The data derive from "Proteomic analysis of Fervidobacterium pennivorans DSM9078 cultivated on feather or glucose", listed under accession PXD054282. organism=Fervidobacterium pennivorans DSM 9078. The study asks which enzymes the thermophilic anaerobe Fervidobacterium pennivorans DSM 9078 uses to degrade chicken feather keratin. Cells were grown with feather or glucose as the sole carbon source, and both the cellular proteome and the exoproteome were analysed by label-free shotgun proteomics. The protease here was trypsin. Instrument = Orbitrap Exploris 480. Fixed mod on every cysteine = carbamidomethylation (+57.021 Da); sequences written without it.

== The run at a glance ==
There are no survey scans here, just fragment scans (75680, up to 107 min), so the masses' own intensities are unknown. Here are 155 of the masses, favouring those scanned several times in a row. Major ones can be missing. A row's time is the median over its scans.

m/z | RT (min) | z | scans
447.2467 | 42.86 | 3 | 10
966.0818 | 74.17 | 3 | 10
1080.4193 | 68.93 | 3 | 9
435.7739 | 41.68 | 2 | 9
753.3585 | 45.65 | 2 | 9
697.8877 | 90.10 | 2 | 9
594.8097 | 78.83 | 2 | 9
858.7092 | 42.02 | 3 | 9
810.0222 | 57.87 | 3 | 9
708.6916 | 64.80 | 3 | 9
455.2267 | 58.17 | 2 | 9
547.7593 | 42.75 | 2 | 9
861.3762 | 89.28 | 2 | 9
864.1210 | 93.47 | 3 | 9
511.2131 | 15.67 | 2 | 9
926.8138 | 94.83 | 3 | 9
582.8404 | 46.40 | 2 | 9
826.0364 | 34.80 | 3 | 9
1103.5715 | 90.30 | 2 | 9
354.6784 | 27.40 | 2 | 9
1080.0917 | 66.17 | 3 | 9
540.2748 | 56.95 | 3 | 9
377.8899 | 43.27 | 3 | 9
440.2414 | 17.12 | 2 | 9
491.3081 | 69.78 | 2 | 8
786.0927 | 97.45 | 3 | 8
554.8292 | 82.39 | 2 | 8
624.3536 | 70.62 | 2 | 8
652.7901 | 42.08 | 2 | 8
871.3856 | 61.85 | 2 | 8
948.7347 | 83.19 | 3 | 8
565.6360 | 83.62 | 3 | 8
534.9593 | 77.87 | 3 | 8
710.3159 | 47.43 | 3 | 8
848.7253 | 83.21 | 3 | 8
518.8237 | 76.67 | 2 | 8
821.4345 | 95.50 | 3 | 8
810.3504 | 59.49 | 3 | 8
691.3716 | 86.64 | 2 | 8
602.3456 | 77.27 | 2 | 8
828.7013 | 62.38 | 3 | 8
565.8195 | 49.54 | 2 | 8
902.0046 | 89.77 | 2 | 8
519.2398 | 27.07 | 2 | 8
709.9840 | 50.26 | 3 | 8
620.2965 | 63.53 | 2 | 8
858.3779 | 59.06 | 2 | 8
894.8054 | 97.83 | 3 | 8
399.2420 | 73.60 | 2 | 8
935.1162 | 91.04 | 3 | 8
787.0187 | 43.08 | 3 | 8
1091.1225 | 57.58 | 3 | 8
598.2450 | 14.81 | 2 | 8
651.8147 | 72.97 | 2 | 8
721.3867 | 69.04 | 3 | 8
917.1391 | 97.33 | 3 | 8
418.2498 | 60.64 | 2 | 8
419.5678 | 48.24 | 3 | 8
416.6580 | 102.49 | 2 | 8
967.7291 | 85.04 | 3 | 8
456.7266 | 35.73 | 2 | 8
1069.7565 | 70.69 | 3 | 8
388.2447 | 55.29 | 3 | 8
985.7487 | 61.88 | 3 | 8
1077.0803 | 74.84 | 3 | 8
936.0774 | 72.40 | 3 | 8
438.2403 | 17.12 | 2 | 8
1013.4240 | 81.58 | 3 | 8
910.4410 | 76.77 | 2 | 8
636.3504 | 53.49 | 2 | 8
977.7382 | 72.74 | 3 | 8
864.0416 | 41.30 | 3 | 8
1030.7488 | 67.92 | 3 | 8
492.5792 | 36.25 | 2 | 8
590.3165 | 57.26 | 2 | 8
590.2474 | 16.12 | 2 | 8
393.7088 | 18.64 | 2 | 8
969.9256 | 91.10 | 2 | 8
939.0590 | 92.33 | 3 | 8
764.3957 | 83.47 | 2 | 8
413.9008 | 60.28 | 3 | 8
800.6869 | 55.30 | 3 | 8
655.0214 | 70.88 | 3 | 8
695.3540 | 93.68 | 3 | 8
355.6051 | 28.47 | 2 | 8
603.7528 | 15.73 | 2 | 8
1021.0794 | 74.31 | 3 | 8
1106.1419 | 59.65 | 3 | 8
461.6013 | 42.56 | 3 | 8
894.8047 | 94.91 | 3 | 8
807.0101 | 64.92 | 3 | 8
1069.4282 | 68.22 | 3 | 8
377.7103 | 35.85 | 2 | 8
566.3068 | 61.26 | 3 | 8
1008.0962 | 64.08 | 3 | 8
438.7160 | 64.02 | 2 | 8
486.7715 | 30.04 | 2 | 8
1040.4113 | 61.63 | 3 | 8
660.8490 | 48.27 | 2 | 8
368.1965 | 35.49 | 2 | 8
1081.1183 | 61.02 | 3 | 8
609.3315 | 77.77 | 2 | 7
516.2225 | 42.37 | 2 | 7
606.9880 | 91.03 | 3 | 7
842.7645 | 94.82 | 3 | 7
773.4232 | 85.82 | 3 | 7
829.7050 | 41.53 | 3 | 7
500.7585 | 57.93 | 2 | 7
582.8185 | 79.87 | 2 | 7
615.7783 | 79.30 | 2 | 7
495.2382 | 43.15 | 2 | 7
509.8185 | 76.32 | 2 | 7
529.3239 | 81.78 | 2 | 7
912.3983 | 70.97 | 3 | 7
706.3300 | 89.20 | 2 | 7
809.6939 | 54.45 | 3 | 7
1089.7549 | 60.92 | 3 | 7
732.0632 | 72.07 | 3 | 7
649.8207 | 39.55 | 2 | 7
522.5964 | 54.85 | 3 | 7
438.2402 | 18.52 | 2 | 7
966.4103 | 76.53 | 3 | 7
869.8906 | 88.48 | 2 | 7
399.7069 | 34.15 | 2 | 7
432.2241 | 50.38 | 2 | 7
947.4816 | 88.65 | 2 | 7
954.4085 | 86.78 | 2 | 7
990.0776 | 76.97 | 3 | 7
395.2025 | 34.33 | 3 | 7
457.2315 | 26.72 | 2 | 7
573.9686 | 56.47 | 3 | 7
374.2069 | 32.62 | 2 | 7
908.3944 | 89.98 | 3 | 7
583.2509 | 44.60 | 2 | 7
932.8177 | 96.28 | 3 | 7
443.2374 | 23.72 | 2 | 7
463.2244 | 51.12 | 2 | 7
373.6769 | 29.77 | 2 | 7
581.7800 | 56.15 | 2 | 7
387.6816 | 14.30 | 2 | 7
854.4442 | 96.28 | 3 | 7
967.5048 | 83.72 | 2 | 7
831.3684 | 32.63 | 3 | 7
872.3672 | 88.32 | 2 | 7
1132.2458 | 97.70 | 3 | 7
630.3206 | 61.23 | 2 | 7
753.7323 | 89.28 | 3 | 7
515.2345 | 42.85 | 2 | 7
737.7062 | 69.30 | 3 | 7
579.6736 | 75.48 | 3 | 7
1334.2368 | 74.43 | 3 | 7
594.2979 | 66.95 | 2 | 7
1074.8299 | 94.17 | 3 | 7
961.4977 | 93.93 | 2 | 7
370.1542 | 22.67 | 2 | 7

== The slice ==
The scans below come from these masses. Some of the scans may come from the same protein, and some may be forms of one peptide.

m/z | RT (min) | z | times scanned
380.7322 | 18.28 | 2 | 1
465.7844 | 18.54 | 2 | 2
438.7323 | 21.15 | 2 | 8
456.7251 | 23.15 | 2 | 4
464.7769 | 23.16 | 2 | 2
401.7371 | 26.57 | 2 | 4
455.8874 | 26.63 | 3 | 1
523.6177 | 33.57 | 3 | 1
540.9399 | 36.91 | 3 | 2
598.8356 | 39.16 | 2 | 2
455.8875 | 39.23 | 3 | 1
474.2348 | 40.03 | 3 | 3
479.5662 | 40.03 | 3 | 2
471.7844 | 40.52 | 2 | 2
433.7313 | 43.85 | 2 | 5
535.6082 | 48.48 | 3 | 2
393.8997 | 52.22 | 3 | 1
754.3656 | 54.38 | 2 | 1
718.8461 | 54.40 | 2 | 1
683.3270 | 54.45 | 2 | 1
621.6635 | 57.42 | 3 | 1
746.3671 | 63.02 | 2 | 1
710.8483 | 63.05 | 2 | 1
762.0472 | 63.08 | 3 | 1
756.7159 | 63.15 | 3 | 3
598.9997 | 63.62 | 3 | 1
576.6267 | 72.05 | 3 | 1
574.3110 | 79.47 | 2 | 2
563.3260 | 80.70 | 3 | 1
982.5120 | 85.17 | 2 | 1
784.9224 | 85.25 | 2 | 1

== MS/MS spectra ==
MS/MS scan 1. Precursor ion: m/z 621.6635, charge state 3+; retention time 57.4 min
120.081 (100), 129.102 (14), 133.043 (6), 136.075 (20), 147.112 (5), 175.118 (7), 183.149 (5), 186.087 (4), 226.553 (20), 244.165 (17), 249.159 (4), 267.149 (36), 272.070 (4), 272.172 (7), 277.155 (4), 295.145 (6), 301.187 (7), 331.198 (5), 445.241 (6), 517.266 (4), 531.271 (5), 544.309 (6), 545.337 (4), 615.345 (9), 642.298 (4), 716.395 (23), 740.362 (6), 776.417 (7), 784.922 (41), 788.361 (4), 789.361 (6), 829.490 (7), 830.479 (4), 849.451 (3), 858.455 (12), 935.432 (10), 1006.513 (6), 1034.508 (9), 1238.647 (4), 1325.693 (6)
Matched peaks:
imm. F	120.081
y1-H2O	129.102
y1	147.112
y2	244.165
a2	267.149
b2	295.145
y3	331.198
y4	445.241
y5	544.309
y6	615.345
y7	716.395
y15-NH3(2+)	776.417
y15(2+)	784.922
y8	829.490
y16-H2O(2+)	849.451
y16(2+)	858.455
b8	935.432
a9	1006.513
b9	1034.508
Peptide matches:
- FFSERPGNVLTAVNSPK (confidence 99%)

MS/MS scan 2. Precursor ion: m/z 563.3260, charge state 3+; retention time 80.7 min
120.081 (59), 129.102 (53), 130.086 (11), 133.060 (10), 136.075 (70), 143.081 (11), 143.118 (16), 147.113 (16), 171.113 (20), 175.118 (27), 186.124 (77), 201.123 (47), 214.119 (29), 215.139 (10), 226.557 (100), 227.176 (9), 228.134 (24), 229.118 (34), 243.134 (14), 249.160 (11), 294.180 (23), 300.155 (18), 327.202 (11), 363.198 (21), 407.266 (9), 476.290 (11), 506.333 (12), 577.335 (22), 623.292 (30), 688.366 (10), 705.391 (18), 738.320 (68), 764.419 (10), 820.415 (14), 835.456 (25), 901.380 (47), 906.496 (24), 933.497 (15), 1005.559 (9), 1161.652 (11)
Matched peaks:
imm. F	120.081
y1-H2O	129.102
y1-NH3	130.086
y1	147.113
a2	201.123
b2	229.118
y2	294.180
int. EIG	300.155
int. GVVA	327.202
y3	407.266
y4	506.333
y6	764.419
y7	835.456
y8	906.496
y9	1005.559
y11	1161.652
Peptide matches:
- VEIGKGVVAAEEVLFK (confidence 99%)

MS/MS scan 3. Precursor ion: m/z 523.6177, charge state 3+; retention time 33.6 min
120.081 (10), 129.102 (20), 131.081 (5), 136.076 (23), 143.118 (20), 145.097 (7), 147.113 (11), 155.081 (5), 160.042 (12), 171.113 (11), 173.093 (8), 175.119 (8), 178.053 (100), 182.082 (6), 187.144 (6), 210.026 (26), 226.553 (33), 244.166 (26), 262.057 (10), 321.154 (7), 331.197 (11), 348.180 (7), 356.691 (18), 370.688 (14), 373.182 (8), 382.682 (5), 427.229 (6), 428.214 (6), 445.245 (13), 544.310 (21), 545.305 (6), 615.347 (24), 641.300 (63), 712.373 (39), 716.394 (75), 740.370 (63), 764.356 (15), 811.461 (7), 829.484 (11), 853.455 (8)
Relative to scan 1, this peptide measures about 294.14 Da lighter. Shared peaks include that scan's y1, y2, y3, y4, y5, y6, y7 and y8. Shifted by that mass: scan 1's b8 to 641.300 (b6 here), b9 to 740.370 (b7 here).
Matched peaks:
y1-H2O	129.102
int. AV-CO	143.118
int. TA-CO	145.097
y1	147.113
int. PG	155.081
int. AV	171.113
int. TA	173.093
y2	244.166
b6(2+)	321.154
y3	331.197
b7(2+)	370.688
b3	373.182
b8(2+)	427.229
y4-NH3	428.214
y4	445.245
y5	544.310
y6	615.347
b6	641.300
a7	712.373
y7	716.394
b7	740.370
y8-H2O	811.461
y8	829.484
b8	853.455
Peptide matches:
- SERPGNVLTAVNSPK (confidence 99%)

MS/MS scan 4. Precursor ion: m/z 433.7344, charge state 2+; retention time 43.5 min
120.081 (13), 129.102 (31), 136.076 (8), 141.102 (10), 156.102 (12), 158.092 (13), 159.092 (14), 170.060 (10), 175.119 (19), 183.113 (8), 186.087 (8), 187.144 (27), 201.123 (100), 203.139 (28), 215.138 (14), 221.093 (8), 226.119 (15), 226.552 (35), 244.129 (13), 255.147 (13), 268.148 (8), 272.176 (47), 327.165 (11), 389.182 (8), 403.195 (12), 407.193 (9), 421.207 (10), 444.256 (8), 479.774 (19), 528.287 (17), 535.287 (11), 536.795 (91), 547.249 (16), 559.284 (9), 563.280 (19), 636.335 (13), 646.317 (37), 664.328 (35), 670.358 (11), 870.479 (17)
Matched peaks:
imm. Y	136.076
y2	203.139
b2-H2O	226.119
b2	244.129
b3-H2O	389.182
b3	407.193
int. YGVT	421.207
a5	535.287
b5	563.280
a6	636.335
b6-H2O	646.317
b6	664.328
Peptide matches:
- DKYGVTIA (confidence 95%)

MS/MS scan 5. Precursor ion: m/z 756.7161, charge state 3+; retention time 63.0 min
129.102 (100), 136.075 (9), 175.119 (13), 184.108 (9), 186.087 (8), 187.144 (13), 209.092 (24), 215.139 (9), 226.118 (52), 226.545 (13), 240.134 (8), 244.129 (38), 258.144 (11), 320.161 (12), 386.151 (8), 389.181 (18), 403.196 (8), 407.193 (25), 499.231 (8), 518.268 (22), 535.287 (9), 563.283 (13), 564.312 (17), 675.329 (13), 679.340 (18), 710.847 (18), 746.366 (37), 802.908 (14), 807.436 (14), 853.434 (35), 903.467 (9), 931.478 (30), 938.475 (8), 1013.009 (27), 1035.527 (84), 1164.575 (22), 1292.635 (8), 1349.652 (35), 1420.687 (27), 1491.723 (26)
Against scan 4, this peptide measures about 1401.67 Da heavier. Recurring here: scan 4's b2, b3 and b5.
Matched peaks:
imm. Y	136.075
y1	175.119
int. GQ	186.087
int. TI-CO	187.144
int. TI	215.139
b2-H2O	226.118
int. GVT-H2O	240.134
b2	244.129
int. GVT	258.144
int. YGV	320.161
b3-H2O	389.181
b3	407.193
y8(2+)	518.268
a5	535.287
b5	563.283
y4	564.312
y11(2+)	675.329
y5	679.340
y12(2+)	710.847
y13(2+)	746.366
y14(2+)	802.908
y6	807.436
y15(2+)	853.434
y17(2+)	931.478
y7	938.475
y18(2+)	1013.009
y8	1035.527
y9	1164.575
y10	1292.635
y11	1349.652
y12	1420.687
y13	1491.723
Peptide matches:
- DKYGVTIAAGQEPMKDEIFR (confidence 99%)

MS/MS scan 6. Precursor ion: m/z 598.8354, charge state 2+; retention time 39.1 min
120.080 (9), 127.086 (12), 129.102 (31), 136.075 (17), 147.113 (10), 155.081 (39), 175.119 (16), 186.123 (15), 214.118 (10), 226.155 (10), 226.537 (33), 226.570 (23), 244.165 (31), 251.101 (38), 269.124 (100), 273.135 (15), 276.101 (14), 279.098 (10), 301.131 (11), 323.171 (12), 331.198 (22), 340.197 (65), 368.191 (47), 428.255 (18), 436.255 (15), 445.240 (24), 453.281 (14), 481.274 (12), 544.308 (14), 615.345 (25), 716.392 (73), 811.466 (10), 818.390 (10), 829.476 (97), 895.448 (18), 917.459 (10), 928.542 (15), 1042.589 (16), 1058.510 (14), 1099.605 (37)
Against scan 3, the neutral mass is about 372.18 Da lighter. Recurring here: scan 3's y1, y2, y3, y4, y5, y6, y7 and y8. Shifted by that mass: that scan's b6 to 269.124 (b3 here), b7 to 368.191 (b4 here), b8 to 481.274 (b5 here).
Matched peaks:
a2	127.086
y1-H2O	129.102
y1	147.113
b2	155.081
int. NV-CO	186.123
int. NV	214.118
y2-H2O	226.155
y2	244.165
b3	269.124
y3	331.198
a4	340.197
b4	368.191
y4	445.240
a5	453.281
b5	481.274
y5	544.308
y6	615.345
y7	716.392
y8-H2O	811.466
y8	829.476
y9	928.542
y10	1042.589
y11	1099.605
Peptide matches:
- PGNVLTAVNSPK (confidence 99%)

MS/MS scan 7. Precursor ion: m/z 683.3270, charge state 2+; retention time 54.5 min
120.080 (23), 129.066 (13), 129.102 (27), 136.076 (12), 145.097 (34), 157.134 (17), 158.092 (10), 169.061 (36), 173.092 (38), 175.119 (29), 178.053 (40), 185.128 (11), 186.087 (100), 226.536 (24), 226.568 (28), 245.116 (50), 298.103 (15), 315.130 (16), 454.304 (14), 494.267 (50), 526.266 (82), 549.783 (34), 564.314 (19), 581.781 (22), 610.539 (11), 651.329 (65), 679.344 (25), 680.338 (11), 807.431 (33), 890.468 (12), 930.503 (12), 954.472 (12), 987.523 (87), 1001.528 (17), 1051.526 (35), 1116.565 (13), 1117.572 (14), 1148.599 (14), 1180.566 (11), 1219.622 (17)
Against scan 5, the neutral mass is about 902.49 Da lighter. Shared peaks include scan 5's y1, y4, y5 and y6.
Matched peaks:
imm. F	120.080
a2	158.092
b2-NH3	169.061
y1	175.119
b2	186.087
b3-NH3	298.103
b3	315.130
y8-CH4SO(2+)	494.267
y8(2+)	526.266
y4	564.314
y9-H2O(2+)	581.781
p-CH4SO(2+)	651.329
y5	679.344
y6	807.431
y7-CH4SO	890.468
y7	954.472
y8-CH4SO	987.523
y8	1051.526
y9-CH4SO	1116.565
y9-CH4SO 13C	1117.572
y9	1180.566
Peptide matches:
- GQEPM[+15.9949]KDEIFR (confidence 99%)

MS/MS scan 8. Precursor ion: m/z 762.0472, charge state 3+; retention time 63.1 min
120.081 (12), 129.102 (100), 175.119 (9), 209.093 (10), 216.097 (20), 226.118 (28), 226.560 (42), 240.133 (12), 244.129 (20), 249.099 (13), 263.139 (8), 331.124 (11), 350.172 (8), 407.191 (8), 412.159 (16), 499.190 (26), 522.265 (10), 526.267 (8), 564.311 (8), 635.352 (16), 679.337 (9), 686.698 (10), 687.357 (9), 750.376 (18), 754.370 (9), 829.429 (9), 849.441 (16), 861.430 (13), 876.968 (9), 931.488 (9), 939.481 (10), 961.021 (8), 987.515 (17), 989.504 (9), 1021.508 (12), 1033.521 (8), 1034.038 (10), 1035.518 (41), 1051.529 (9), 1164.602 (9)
Against scan 5, this peptide measures about 15.99 Da heavier. Shared peaks include that scan's b2, b3, y1, y4 and y5. Moved by the same mass, divided by the ion's charge: that scan's y8 to 1051.529, y8(2+) to 526.267, y13(2+) to 754.370, y15(2+) to 861.430, y17(2+) to 939.481.
Matched peaks:
imm. F	120.081
y1	175.119
b2-H2O	226.118
b2	244.129
b3	407.191
y8(2+)	526.267
y4	564.311
y5	679.337
y13(2+)	754.370
y15-CH4SO(2+)	829.429
y15(2+)	861.430
y17(2+)	939.481
y8-H2O	1033.521
y8	1051.529
Peptide matches:
- DKYGVTIAAGQEPM[+15.9949]KDEIFR (confidence 90%)

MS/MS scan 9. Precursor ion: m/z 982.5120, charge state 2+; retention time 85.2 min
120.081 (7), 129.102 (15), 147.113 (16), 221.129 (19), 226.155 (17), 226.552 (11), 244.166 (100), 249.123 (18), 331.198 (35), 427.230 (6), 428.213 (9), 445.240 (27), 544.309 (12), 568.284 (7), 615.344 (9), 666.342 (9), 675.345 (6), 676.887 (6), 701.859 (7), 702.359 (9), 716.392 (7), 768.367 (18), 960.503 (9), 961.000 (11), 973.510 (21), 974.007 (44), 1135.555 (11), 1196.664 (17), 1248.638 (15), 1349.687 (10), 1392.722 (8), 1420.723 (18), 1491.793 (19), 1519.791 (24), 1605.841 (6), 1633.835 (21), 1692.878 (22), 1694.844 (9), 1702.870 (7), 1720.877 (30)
Relative to scan 1, this peptide measures about 101.04 Da heavier. Shared peaks include scan 1's y1, y2, y3, y4, y5, y6 and y7. Shifted by that mass: scan 1's b9 to 1135.555 (b10 here).
Matched peaks:
imm. F	120.081
y1-H2O	129.102
y1	147.113
a2	221.129
y2-H2O	226.155
y2	244.166
b2	249.123
y3	331.198
y4-H2O	427.230
y4-NH3	428.213
y4	445.240
y5	544.309
b10(2+)	568.284
y6	615.344
b12-H2O(2+)	666.342
b12(2+)	675.345
y13(2+)	676.887
b13-H2O(2+)	701.859
b13-H2O(2+) 13C	702.359
y7	716.392
b6	768.367
p-H2O(2+)	973.510
p-NH3(2+)	974.007
b10	1135.555
y12	1196.664
b11	1248.638
b12	1349.687
a13	1392.722
b13	1420.723
a14	1491.793
b14	1519.791
a15	1605.841
b15	1633.835
a16	1692.878
b16-H2O	1702.870
b16	1720.877
Peptide matches:
- TFFSERPGNVLTAVNSPK (confidence 99%)

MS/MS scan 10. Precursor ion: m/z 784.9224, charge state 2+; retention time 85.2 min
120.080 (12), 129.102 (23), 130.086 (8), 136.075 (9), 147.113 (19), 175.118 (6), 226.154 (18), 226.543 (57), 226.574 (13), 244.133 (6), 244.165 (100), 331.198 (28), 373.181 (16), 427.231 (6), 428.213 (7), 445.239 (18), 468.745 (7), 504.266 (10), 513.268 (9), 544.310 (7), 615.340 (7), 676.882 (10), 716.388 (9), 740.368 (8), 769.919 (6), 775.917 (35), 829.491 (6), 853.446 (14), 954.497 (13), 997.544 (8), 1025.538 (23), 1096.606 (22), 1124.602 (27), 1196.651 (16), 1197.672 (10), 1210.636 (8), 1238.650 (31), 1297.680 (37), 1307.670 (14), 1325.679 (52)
The same neutral mass as scan 3, at another charge, but 52 min later. The peaks in common include scan 3's y1, y2, y3, y4, y5, y6, y7 and y8.
Matched peaks:
y1-H2O	129.102
y1-NH3	130.086
y1	147.113
y2-H2O	226.154
y2	244.165
y3	331.198
b3	373.181
b8(2+)	427.231
y4-NH3	428.213
y4	445.239
b9-H2O(2+)	468.745
b10-H2O(2+)	504.266
b10(2+)	513.268
y5	544.310
y6	615.340
y13(2+)	676.882
y7	716.388
b7	740.368
p-H2O(2+)	775.917
y8	829.491
b8	853.446
b9	954.497
a10	997.544
b10	1025.538
a11	1096.606
b11	1124.602
y12	1196.651
b12	1238.650
a13	1297.680
b13-H2O	1307.670
b13	1325.679
Peptide matches:
- SERPGNVLTAVNSPK (confidence 99%)

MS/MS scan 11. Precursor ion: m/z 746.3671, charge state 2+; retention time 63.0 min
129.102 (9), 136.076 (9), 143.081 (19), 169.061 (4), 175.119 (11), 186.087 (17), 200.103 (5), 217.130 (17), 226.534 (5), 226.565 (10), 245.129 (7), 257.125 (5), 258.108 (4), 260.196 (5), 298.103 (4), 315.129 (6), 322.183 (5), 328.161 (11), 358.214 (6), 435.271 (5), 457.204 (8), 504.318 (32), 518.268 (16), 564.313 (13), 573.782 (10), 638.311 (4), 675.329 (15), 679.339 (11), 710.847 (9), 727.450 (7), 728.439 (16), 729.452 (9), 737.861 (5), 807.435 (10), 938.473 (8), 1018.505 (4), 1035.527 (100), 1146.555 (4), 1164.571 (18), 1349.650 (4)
Compared with scan 5, this peptide measures about 776.41 Da lighter. Recurring here: that scan's y6, y7, y8, y8(2+), y9, y11, y11(2+) and y12(2+).
Matched peaks:
b2	143.081
y1	175.119
int. GQ	186.087
b3	200.103
int. AGQ	257.125
int. QE	258.108
int. GQE	315.129
b4	328.161
y3	435.271
b5	457.204
y8(2+)	518.268
y4	564.313
y9-H2O(2+)	573.782
y10-NH3(2+)	638.311
y11(2+)	675.329
y5	679.339
y12(2+)	710.847
y6	807.435
y7	938.473
y8-NH3	1018.505
y8	1035.527
y9-H2O	1146.555
y9	1164.571
y11	1349.650
Peptide matches:
- AAGQEPMKDEIFR (confidence 99%)

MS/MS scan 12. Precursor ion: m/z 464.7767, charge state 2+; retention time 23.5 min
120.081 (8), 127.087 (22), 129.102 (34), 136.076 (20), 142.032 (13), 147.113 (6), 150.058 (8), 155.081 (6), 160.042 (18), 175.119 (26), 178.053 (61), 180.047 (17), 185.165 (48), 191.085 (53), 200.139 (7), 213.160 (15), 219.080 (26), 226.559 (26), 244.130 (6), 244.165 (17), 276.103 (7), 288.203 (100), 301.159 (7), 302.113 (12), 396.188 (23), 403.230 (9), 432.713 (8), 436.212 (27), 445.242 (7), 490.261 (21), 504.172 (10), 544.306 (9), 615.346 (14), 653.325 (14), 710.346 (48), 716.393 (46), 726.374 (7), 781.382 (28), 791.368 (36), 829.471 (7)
Relative to scan 6, the neutral mass is about 268.12 Da lighter. Recurring here: that scan's y1, y2, y4, y5, y6, y7 and y8. Moved by the same mass: that scan's b5 to 213.160 (b2 here).
Matched peaks:
y1-H2O	129.102
y1	147.113
a2	185.165
b2	213.160
y2	244.165
y4	445.242
y5	544.306
y6	615.346
y7	716.393
y8	829.471
Peptide matches:
- VLTAVNSPK (confidence 99%)

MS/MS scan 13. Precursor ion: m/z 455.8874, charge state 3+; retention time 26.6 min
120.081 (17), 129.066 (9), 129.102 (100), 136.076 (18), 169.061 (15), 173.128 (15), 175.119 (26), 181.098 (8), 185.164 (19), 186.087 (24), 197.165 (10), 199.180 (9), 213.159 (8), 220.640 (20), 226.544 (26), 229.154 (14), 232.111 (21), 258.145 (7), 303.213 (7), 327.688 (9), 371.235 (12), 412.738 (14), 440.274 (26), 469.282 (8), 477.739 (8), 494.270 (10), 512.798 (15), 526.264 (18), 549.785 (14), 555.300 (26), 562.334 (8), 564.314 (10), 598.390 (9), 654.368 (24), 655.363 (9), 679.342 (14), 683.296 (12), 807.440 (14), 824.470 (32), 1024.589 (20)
Same neutral mass as scan 7, in a different charge state, but 28 min earlier. The peaks in common include scan 7's b2, y1, y4, y5, y6 and y8(2+).
Matched peaks:
imm. F	120.081
b2-NH3	169.061
y1	175.119
b2	186.087
y7(2+)	477.739
y8-CH4SO(2+)	494.270
y8(2+)	526.264
y4	564.314
y5	679.342
y6	807.440
Peptide matches:
- GQEPM[+15.9949]KDEIFR (confidence 99%)

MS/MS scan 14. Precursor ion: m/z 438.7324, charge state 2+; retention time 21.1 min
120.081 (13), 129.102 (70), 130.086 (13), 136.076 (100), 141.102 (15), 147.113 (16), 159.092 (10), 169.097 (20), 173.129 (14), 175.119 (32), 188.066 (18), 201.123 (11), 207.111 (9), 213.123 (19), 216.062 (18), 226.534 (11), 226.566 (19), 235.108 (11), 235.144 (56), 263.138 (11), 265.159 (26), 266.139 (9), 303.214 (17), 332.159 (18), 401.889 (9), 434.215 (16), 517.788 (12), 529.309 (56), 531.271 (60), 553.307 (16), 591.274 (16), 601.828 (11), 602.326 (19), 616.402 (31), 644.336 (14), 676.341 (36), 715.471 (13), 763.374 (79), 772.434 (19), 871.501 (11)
Matched peaks: nothing assigned
Peptide matches: no confident match

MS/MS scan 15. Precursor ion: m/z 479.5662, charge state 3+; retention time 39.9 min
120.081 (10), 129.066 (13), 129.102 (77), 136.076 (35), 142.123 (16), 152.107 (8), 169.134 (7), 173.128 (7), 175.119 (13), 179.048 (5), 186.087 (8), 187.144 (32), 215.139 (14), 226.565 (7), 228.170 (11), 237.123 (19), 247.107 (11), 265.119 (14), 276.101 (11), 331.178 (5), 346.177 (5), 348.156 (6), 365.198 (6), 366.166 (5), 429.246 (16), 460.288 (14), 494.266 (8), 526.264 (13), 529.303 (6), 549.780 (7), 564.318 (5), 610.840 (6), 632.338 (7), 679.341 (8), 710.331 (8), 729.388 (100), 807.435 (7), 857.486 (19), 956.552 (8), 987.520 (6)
Against scan 13, this peptide measures about 71.04 Da heavier. Shared peaks include that scan's y1, y4, y5, y6 and y8(2+).
Matched peaks:
imm. F	120.081
b2	129.066
y1	175.119
y8-CH4SO(2+)	494.266
y8(2+)	526.264
y4	564.318
y5	679.341
y6	807.435
y8-CH4SO	987.520
Peptide matches:
- AGQEPM[+15.9949]KDEIFR (confidence 90%)

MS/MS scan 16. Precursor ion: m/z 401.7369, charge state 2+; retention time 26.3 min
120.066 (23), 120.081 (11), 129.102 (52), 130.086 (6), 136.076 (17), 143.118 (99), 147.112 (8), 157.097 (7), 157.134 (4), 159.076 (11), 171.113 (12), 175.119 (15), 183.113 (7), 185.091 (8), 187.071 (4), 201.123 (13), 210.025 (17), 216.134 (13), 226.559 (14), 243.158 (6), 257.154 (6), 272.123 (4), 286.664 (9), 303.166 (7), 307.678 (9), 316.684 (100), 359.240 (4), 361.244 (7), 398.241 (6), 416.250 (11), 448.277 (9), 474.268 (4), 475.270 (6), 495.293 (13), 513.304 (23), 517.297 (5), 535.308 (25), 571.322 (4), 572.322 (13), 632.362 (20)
Matched peaks:
y1	120.066
a2	143.118
int. PS-CO	157.097
b2	171.113
int. PS	185.091
int. SK	216.134
int. PSS	272.123
int. SSK	303.166
y6-H2O(2+)	307.678
y6(2+)	316.684
y3	361.244
int. SSKL	416.250
y4	448.277
int. PSSKL	513.304
y5-H2O	517.297
y5	535.308
y6	632.362
Peptide matches:
- GIPSSKLT (confidence 99%)

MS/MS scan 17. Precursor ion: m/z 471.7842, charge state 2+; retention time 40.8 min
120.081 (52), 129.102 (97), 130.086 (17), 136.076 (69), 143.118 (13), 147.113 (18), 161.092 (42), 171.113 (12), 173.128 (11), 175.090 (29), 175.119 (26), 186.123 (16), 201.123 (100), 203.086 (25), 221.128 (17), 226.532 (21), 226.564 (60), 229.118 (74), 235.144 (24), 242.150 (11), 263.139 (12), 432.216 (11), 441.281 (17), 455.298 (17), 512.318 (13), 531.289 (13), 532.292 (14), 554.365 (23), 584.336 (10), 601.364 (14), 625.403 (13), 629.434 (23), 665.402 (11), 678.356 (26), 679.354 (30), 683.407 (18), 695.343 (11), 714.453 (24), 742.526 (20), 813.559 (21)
Matched peaks:
y2	161.092
a2	201.123
b2	229.118
y3-H2O	242.150
b6	584.336
y7	601.364
b7-H2O	665.402
b7	683.407
y8	714.453
Peptide matches:
- VEIGKGVVAA (confidence 65%)
- VELVNQIK (confidence 35%)

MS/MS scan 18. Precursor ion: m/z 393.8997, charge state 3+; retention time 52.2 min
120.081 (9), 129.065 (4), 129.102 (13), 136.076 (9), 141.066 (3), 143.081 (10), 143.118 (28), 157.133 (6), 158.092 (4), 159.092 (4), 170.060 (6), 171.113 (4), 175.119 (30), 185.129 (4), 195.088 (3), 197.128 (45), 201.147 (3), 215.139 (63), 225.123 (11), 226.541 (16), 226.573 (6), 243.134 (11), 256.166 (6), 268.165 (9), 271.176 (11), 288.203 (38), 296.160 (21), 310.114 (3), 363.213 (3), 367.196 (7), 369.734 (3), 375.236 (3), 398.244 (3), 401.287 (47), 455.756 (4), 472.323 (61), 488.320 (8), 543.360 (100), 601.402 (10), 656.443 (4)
Matched peaks:
a2	143.118
y1-NH3	158.092
b2	171.113
y1	175.119
b4-H2O	367.196
y6(2+)	369.734
y3	375.236
y7(2+)	398.244
y8(2+)	455.756
y4	488.320
y5	601.402
Peptide matches:
- GIVDGHIILSR (confidence 95%)

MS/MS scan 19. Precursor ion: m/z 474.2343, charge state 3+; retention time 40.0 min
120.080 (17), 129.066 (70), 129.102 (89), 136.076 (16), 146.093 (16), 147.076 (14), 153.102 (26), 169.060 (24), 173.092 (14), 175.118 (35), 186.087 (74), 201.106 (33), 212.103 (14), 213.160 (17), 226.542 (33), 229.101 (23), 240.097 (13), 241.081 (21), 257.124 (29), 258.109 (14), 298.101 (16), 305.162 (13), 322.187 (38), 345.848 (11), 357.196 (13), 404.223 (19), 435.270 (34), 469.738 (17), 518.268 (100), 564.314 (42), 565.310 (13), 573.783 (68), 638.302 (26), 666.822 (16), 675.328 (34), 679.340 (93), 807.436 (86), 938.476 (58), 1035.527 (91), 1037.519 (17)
Against scan 15, the neutral mass is about 16.00 Da lighter. Recurring here: scan 15's b2, y1, y4, y5 and y6. Shifted by that mass, divided by the ion's charge: that scan's y8(2+) to 518.268.
Matched peaks:
imm. F	120.080
b2	129.066
y1	175.118
int. GQ	186.087
int. PM-CO	201.106
int. PM	229.101
b3-NH3	240.097
b3	257.124
int. QE	258.109
y2-NH3	305.162
y2	322.187
int. PMK	357.196
y6(2+)	404.223
y3	435.270
y7(2+)	469.738
y8(2+)	518.268
y4	564.314
y9-H2O(2+)	573.783
y10-NH3(2+)	638.302
y11-NH3(2+)	666.822
y11(2+)	675.328
y5	679.340
y6	807.436
y7	938.476
y8	1035.527
Peptide matches:
- AGQEPMKDEIFR (confidence 99%)

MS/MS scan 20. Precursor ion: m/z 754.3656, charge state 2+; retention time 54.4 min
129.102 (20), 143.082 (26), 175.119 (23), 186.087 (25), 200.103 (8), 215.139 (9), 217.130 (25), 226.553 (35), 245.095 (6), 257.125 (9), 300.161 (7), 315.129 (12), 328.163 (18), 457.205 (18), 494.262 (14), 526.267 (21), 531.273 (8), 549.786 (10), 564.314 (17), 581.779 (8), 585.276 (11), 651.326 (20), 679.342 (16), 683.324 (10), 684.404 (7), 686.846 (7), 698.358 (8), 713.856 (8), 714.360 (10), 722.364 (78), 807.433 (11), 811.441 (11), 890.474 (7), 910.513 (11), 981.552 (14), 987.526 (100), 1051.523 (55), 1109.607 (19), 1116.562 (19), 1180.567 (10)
Against scan 11, the neutral mass is about 16.00 Da heavier. The peaks in common include that scan's b2, b3, b4, b5, y1, y4, y5 and y6. Moved by the same mass, divided by the ion's charge: that scan's y8 to 1051.523, y8(2+) to 526.267, y9 to 1180.567, y11(2+) to 683.324.
Matched peaks:
b2	143.082
y1	175.119
b3	200.103
int. AGQ	257.125
int. GQE	315.129
b4	328.163
b5	457.205
y8(2+)	526.267
y4	564.314
y9-H2O(2+)	581.779
y11-CH4SO(2+)	651.326
y5	679.342
y11(2+)	683.324
p-CH4SO(2+)	722.364
y6	807.433
y7-CH4SO	890.474
y8-CH4SO	987.526
y8	1051.523
y9-CH4SO	1116.562
y9	1180.567
Peptide matches:
- AAGQEPM[+15.9949]KDEIFR (confidence 98%)

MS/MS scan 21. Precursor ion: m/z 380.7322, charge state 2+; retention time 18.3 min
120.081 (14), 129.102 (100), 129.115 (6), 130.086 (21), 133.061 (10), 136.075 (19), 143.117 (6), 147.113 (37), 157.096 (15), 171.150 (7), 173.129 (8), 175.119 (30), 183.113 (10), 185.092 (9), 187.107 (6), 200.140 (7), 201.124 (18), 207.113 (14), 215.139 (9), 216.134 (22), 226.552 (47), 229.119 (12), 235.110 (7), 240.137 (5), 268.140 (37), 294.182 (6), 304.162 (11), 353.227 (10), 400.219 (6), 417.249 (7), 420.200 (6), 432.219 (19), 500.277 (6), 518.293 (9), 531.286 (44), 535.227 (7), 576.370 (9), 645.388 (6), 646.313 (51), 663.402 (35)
Matched peaks:
y1-H2O	129.102
y1-NH3	130.086
y1	147.113
a2	157.096
b2	185.092
b4	400.219
y5	576.370
y6-H2O	645.388
y6	663.402
Peptide matches:
- PSSKLTK (confidence 95%)

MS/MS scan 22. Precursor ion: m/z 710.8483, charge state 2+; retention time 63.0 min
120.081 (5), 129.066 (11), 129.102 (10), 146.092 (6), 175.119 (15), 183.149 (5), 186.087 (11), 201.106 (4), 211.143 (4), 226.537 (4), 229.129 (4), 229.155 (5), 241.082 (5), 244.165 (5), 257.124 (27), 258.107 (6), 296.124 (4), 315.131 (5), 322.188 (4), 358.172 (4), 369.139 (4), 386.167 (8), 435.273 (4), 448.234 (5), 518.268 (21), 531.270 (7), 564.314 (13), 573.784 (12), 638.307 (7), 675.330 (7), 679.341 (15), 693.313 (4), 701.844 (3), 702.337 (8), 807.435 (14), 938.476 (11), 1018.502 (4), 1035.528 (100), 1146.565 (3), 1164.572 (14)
Same neutral mass as scan 19, at another charge, but 23 min later. The peaks in common include that scan's y3, y4, y5, y6, y7, y8, y8(2+) and y11(2+).
Matched peaks:
imm. F	120.081
b2	129.066
y1	175.119
int. GQ	186.087
a3	229.129
b3	257.124
int. QE	258.107
int. GQE	315.131
y2	322.188
a4	358.172
b4-NH3	369.139
b4	386.167
y3	435.273
y8(2+)	518.268
y4	564.314
y9-H2O(2+)	573.784
y10-NH3(2+)	638.307
y11(2+)	675.330
y5	679.341
p-H2O(2+)	701.844
p-NH3(2+)	702.337
y6	807.435
y7	938.476
y8-NH3	1018.502
y8	1035.528
y9-H2O	1146.565
y9	1164.572
Peptide matches:
- AGQEPMKDEIFR (confidence 99%)

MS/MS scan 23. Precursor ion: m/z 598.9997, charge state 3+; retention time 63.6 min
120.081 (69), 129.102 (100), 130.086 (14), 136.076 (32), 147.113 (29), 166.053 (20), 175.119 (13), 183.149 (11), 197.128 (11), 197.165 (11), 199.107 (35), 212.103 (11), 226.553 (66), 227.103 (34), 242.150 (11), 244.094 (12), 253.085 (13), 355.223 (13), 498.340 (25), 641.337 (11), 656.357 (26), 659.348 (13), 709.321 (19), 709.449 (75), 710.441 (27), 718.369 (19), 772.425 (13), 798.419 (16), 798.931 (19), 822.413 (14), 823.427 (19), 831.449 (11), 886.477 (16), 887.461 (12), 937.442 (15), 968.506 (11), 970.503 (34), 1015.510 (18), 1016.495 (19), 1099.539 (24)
Matched peaks:
imm. Y	136.076
y1	175.119
y6(2+)	355.223
y4	498.340
b5-H2O	641.337
b5	659.348
y6	709.449
b6	772.425
b7	886.477
b8	1015.510
Peptide matches:
- EYRPIINEAPNPLIR (confidence 99%)

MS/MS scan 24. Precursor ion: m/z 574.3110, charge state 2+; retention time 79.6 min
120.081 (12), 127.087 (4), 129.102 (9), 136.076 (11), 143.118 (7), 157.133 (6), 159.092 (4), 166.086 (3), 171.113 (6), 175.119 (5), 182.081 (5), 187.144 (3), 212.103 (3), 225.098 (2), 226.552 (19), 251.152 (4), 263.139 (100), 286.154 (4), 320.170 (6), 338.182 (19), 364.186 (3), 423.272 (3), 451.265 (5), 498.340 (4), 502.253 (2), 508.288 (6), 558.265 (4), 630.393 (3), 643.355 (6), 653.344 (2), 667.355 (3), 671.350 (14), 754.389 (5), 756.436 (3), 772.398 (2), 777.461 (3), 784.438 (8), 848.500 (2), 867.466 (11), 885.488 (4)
Matched peaks:
imm. F	120.081
imm. Y	136.076
int. LG-CO	143.118
y1	166.086
int. LG	171.113
int. SH	225.098
int. HL	251.152
y2	263.139
b3-H2O	320.170
b3	338.182
y3	364.186
a4	423.272
b4	451.265
b5	508.288
a6	643.355
b6-H2O	653.344
b6	671.350
a7	756.436
b7	784.438
b8-H2O	867.466
b8	885.488
Peptide matches:
- ISHLGYLTPF (confidence 99%)

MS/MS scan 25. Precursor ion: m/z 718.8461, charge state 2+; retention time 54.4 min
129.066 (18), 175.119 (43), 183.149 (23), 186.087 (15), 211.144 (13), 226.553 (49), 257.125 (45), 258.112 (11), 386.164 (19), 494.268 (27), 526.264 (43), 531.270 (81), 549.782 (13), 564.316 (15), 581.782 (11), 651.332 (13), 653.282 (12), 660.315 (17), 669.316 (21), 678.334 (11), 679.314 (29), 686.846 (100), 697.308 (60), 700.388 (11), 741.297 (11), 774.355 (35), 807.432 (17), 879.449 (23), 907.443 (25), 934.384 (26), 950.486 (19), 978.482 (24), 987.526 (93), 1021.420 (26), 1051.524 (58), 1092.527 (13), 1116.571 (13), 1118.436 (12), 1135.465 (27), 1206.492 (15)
Same neutral mass as scan 15, in a different charge state, but 14 min later. Recurring here: scan 15's b2, y1, y4, y6 and y8(2+).
Matched peaks:
b2	129.066
y1	175.119
b3	257.125
b4	386.164
y8-CH4SO(2+)	494.268
y8(2+)	526.264
y4	564.316
y9-H2O(2+)	581.782
p-CH4SO(2+)	686.846
y6	807.432
y8-CH4SO	987.526
y8	1051.524
y9-CH4SO	1116.571
Peptide matches:
- AGQEPM[+15.9949]KDEIFR (confidence 98%)

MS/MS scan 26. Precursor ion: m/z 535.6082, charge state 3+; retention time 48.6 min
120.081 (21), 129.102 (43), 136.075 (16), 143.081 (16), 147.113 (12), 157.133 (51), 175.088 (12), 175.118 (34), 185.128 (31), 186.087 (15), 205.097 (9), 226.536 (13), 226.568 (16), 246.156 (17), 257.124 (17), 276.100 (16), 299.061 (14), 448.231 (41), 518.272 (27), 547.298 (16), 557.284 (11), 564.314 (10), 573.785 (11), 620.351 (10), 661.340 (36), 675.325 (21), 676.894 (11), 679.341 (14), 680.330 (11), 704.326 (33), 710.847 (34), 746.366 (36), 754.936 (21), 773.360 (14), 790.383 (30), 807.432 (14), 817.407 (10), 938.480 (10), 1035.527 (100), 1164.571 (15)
Against scan 11, the neutral mass is about 113.08 Da heavier. Recurring here: scan 11's y5, y6, y7, y8, y8(2+), y9, y11(2+) and y12(2+).
Matched peaks:
imm. F	120.081
int. AA	143.081
a2	157.133
y1	175.118
b2	185.128
int. GQ	186.087
int. AGQ	257.124
y8(2+)	518.272
y4	564.314
y9-H2O(2+)	573.785
y11(2+)	675.325
y5	679.341
y12(2+)	710.847
y13(2+)	746.366
y6	807.432
y7	938.480
y8	1035.527
y9	1164.571
Peptide matches:
- IAAGQEPMKDEIFR (confidence 99%)

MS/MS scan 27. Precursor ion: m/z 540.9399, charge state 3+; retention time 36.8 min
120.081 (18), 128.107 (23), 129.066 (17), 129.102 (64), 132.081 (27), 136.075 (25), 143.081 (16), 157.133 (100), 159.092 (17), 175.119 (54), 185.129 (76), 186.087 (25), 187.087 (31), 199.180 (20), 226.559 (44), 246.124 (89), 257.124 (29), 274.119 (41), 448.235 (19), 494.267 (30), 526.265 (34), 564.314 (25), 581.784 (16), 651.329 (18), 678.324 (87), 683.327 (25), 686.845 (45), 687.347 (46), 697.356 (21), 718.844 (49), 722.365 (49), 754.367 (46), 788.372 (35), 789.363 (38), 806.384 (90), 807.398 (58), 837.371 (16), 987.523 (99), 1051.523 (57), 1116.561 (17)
Relative to scan 26, this peptide measures about 16.00 Da heavier. The peaks in common include scan 26's b2, y1 and y4. Shifted by that mass, divided by the ion's charge: that scan's y8 to 1051.523, y8(2+) to 526.265, y11(2+) to 683.327, y12(2+) to 718.844, y13(2+) to 754.367.
Matched peaks:
imm. F	120.081
a2	157.133
y1	175.119
b2	185.129
int. AGQ	257.124
y8-CH4SO(2+)	494.267
y8(2+)	526.265
y4	564.314
y9-H2O(2+)	581.784
y11-CH4SO(2+)	651.329
y11(2+)	683.327
y12-CH4SO(2+)	686.845
y12-CH4SO(2+) 13C	687.347
y12(2+)	718.844
y13-CH4SO(2+)	722.365
y13(2+)	754.367
y8-CH4SO	987.523
y8	1051.523
y9-CH4SO	1116.561
Peptide matches:
- IAAGQEPM[+15.9949]KDEIFR (confidence 90%)

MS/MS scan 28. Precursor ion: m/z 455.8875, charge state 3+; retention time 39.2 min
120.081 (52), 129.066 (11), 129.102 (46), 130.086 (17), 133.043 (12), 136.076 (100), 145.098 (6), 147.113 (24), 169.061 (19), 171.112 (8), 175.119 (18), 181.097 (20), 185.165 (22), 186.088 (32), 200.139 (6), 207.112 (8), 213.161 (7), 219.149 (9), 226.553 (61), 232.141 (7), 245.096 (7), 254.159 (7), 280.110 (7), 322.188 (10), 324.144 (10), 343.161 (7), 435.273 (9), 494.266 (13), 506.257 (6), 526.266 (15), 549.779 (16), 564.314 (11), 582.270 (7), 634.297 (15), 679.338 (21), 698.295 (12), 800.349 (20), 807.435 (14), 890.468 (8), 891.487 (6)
Same precursor as scan 13, but 13 min later. Shared peaks include that scan's b2, y1, y4, y5, y6 and y8(2+).
Matched peaks:
imm. F	120.081
b2-NH3	169.061
y1	175.119
b2	186.088
y2	322.188
y3	435.273
y8-CH4SO(2+)	494.266
y8(2+)	526.266
y4	564.314
y9-NH3(2+)	582.270
y5	679.338
y6	807.435
y7-CH4SO	890.468
Peptide matches:
- GQEPM[+15.9949]KDEIFR (confidence 98%)

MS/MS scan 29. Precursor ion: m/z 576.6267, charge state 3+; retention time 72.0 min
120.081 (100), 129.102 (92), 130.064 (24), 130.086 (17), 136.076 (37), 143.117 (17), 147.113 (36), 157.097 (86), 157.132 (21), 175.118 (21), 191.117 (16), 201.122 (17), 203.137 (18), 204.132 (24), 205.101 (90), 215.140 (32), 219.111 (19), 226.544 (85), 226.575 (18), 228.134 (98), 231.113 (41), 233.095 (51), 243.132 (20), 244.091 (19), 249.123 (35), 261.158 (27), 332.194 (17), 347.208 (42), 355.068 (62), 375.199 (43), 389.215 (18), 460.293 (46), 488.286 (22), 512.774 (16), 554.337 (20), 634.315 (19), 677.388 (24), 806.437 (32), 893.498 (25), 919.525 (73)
Matched peaks:
imm. F	120.081
y1-H2O	129.102
y1-NH3	130.086
imm. Y	136.076
y1	147.113
y2	204.132
a2	249.123
int. FAL	332.194
y9(2+)	512.774
y11(2+)	634.315
y8	893.498
Peptide matches:
- EFALNEMGYKVEIGK (confidence 85%)
- other (confidence 15%)

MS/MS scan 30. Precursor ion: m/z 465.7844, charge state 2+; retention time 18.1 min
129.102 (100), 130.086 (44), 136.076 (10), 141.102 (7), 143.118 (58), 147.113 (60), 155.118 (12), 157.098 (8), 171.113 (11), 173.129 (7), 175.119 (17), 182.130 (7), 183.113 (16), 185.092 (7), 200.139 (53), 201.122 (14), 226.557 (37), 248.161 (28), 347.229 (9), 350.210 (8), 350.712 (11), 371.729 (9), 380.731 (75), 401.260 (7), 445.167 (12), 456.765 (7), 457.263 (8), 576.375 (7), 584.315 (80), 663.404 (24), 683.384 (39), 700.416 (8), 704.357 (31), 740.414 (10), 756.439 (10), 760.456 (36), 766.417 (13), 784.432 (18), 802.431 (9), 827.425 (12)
Against scan 16, this peptide measures about 128.10 Da heavier. The peaks in common include scan 16's b2. Moved by the same mass, divided by the ion's charge: that scan's y1 to 248.161 (y2 here), y4 to 576.375 (y5 here), y5 to 663.404 (y6 here), y6 to 760.456 (y7 here), y6(2+) to 380.731 (y7(2+) here).
Matched peaks:
y1-H2O	129.102
y1-NH3	130.086
a2	143.118
y1	147.113
b2	171.113
y2	248.161
y7-H2O(2+)	371.729
y7(2+)	380.731
y5	576.375
y6	663.404
y7	760.456
Peptide matches:
- GIPSSKLTK (confidence 85%)
- other (confidence 15%)
Looks chimeric with: GGVRVDVTK [z=2] - y3 347.229, b6 584.315, b7 683.384, b8 784.432

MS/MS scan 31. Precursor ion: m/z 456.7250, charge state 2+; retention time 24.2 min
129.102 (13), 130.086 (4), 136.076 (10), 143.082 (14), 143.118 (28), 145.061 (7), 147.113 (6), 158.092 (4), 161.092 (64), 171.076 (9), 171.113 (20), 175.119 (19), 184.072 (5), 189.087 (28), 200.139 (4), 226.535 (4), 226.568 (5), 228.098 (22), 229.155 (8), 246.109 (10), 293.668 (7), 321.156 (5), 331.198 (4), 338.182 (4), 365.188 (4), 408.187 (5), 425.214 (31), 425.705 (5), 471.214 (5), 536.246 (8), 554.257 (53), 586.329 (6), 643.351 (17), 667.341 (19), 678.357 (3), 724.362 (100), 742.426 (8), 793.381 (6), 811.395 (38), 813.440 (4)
Matched peaks:
imm. Y	136.076
int. GL-CO	143.118
int. SG	145.061
y1-NH3	158.092
a2	161.092
b2-H2O	171.076
int. GL	171.113
y1	175.119
b2	189.087
b3-H2O	228.098
b3	246.109
y2-NH3	321.156
y2	338.182
y3-NH3	408.187
y3	425.214
y4-H2O	536.246
y4	554.257
y5	667.341
y6	724.362
y7-H2O	793.381
y7	811.395
Peptide matches:
- TSGLESYR (confidence 99%)

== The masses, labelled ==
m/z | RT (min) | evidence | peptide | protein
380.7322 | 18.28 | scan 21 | PSSKLTK | Serine-pyruvate aminotransferase/archaeal aspartate aminotransferase (H9UAE0)
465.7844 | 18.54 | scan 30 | GIPSSKLTK | Serine-pyruvate aminotransferase/archaeal aspartate aminotransferase (H9UAE0)
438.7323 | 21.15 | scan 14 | unknown | -
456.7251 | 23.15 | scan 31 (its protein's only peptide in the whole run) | TSGLESYR | HIT family hydrolase, diadenosine tetraphosphate hydrolase (H9UE99) (rests on one peptide)
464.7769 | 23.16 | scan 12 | VLTAVNSPK | Serine-pyruvate aminotransferase/archaeal aspartate aminotransferase (H9UAE0)
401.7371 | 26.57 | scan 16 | GIPSSKLT | Serine-pyruvate aminotransferase/archaeal aspartate aminotransferase (H9UAE0)
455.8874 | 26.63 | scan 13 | GQEPM[+15.9949]KDEIFR | Serine-pyruvate aminotransferase/archaeal aspartate aminotransferase (H9UAE0)
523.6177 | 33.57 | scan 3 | SERPGNVLTAVNSPK | Serine-pyruvate aminotransferase/archaeal aspartate aminotransferase (H9UAE0)
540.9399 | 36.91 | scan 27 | IAAGQEPM[+15.9949]KDEIFR | Serine-pyruvate aminotransferase/archaeal aspartate aminotransferase (H9UAE0)
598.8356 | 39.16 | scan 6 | PGNVLTAVNSPK | Serine-pyruvate aminotransferase/archaeal aspartate aminotransferase (H9UAE0)
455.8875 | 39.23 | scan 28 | GQEPM[+15.9949]KDEIFR | Serine-pyruvate aminotransferase/archaeal aspartate aminotransferase (H9UAE0)
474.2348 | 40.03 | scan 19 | AGQEPMKDEIFR | Serine-pyruvate aminotransferase/archaeal aspartate aminotransferase (H9UAE0)
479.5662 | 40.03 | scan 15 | AGQEPM[+15.9949]KDEIFR | Serine-pyruvate aminotransferase/archaeal aspartate aminotransferase (H9UAE0)
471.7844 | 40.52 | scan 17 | VEIGKGVVAA (uncertain) | Serine-pyruvate aminotransferase/archaeal aspartate aminotransferase (H9UAE0), if the peptide is right
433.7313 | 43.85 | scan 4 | DKYGVTIA | Serine-pyruvate aminotransferase/archaeal aspartate aminotransferase (H9UAE0)
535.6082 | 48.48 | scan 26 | IAAGQEPMKDEIFR | Serine-pyruvate aminotransferase/archaeal aspartate aminotransferase (H9UAE0)
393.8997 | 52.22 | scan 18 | GIVDGHIILSR | Type III secretion system ATPase, FliI/YscN (H9UAT7)
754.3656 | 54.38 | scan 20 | AAGQEPM[+15.9949]KDEIFR | Serine-pyruvate aminotransferase/archaeal aspartate aminotransferase (H9UAE0)
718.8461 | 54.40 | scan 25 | AGQEPM[+15.9949]KDEIFR | Serine-pyruvate aminotransferase/archaeal aspartate aminotransferase (H9UAE0)
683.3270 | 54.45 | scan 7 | GQEPM[+15.9949]KDEIFR | Serine-pyruvate aminotransferase/archaeal aspartate aminotransferase (H9UAE0)
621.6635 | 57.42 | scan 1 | FFSERPGNVLTAVNSPK | Serine-pyruvate aminotransferase/archaeal aspartate aminotransferase (H9UAE0)
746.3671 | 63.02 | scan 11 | AAGQEPMKDEIFR | Serine-pyruvate aminotransferase/archaeal aspartate aminotransferase (H9UAE0)
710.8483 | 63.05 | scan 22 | AGQEPMKDEIFR | Serine-pyruvate aminotransferase/archaeal aspartate aminotransferase (H9UAE0)
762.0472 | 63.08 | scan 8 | DKYGVTIAAGQEPM[+15.9949]KDEIFR | Serine-pyruvate aminotransferase/archaeal aspartate aminotransferase (H9UAE0)
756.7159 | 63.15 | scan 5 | DKYGVTIAAGQEPMKDEIFR | Serine-pyruvate aminotransferase/archaeal aspartate aminotransferase (H9UAE0)
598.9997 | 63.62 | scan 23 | EYRPIINEAPNPLIR | Type III secretion system ATPase, FliI/YscN (H9UAT7)
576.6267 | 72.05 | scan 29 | EFALNEMGYKVEIGK | Serine-pyruvate aminotransferase/archaeal aspartate aminotransferase (H9UAE0)
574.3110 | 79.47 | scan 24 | ISHLGYLTPF | Serine-pyruvate aminotransferase/archaeal aspartate aminotransferase (H9UAE0)
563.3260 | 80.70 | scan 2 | VEIGKGVVAAEEVLFK | Serine-pyruvate aminotransferase/archaeal aspartate aminotransferase (H9UAE0)
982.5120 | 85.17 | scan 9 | TFFSERPGNVLTAVNSPK | Serine-pyruvate aminotransferase/archaeal aspartate aminotransferase (H9UAE0)
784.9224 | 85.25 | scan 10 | SERPGNVLTAVNSPK | Serine-pyruvate aminotransferase/archaeal aspartate aminotransferase (H9UAE0)

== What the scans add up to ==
- Scans 1, 2, 3, 4, 5, 6, 7, 8, 9, 10, 11, 12, 13, 15, 16, 19, 20, 21, 22, 24, 25, 26, 27, 28, 29 and 30: 17 peptides of Serine-pyruvate aminotransferase/archaeal aspartate aminotransferase (Ferpe_0342, H9UAE0). These scans cover residues 282-308, 312-341 and 351-376 of its 380 residues. Scan 17 may belong here too.
- Scans 18 and 23: 2 peptides of Type III secretion system ATPase, FliI/YscN (Ferpe_0492, H9UAT7). These scans cover residues 131-145 and 336-346 of its 447 residues.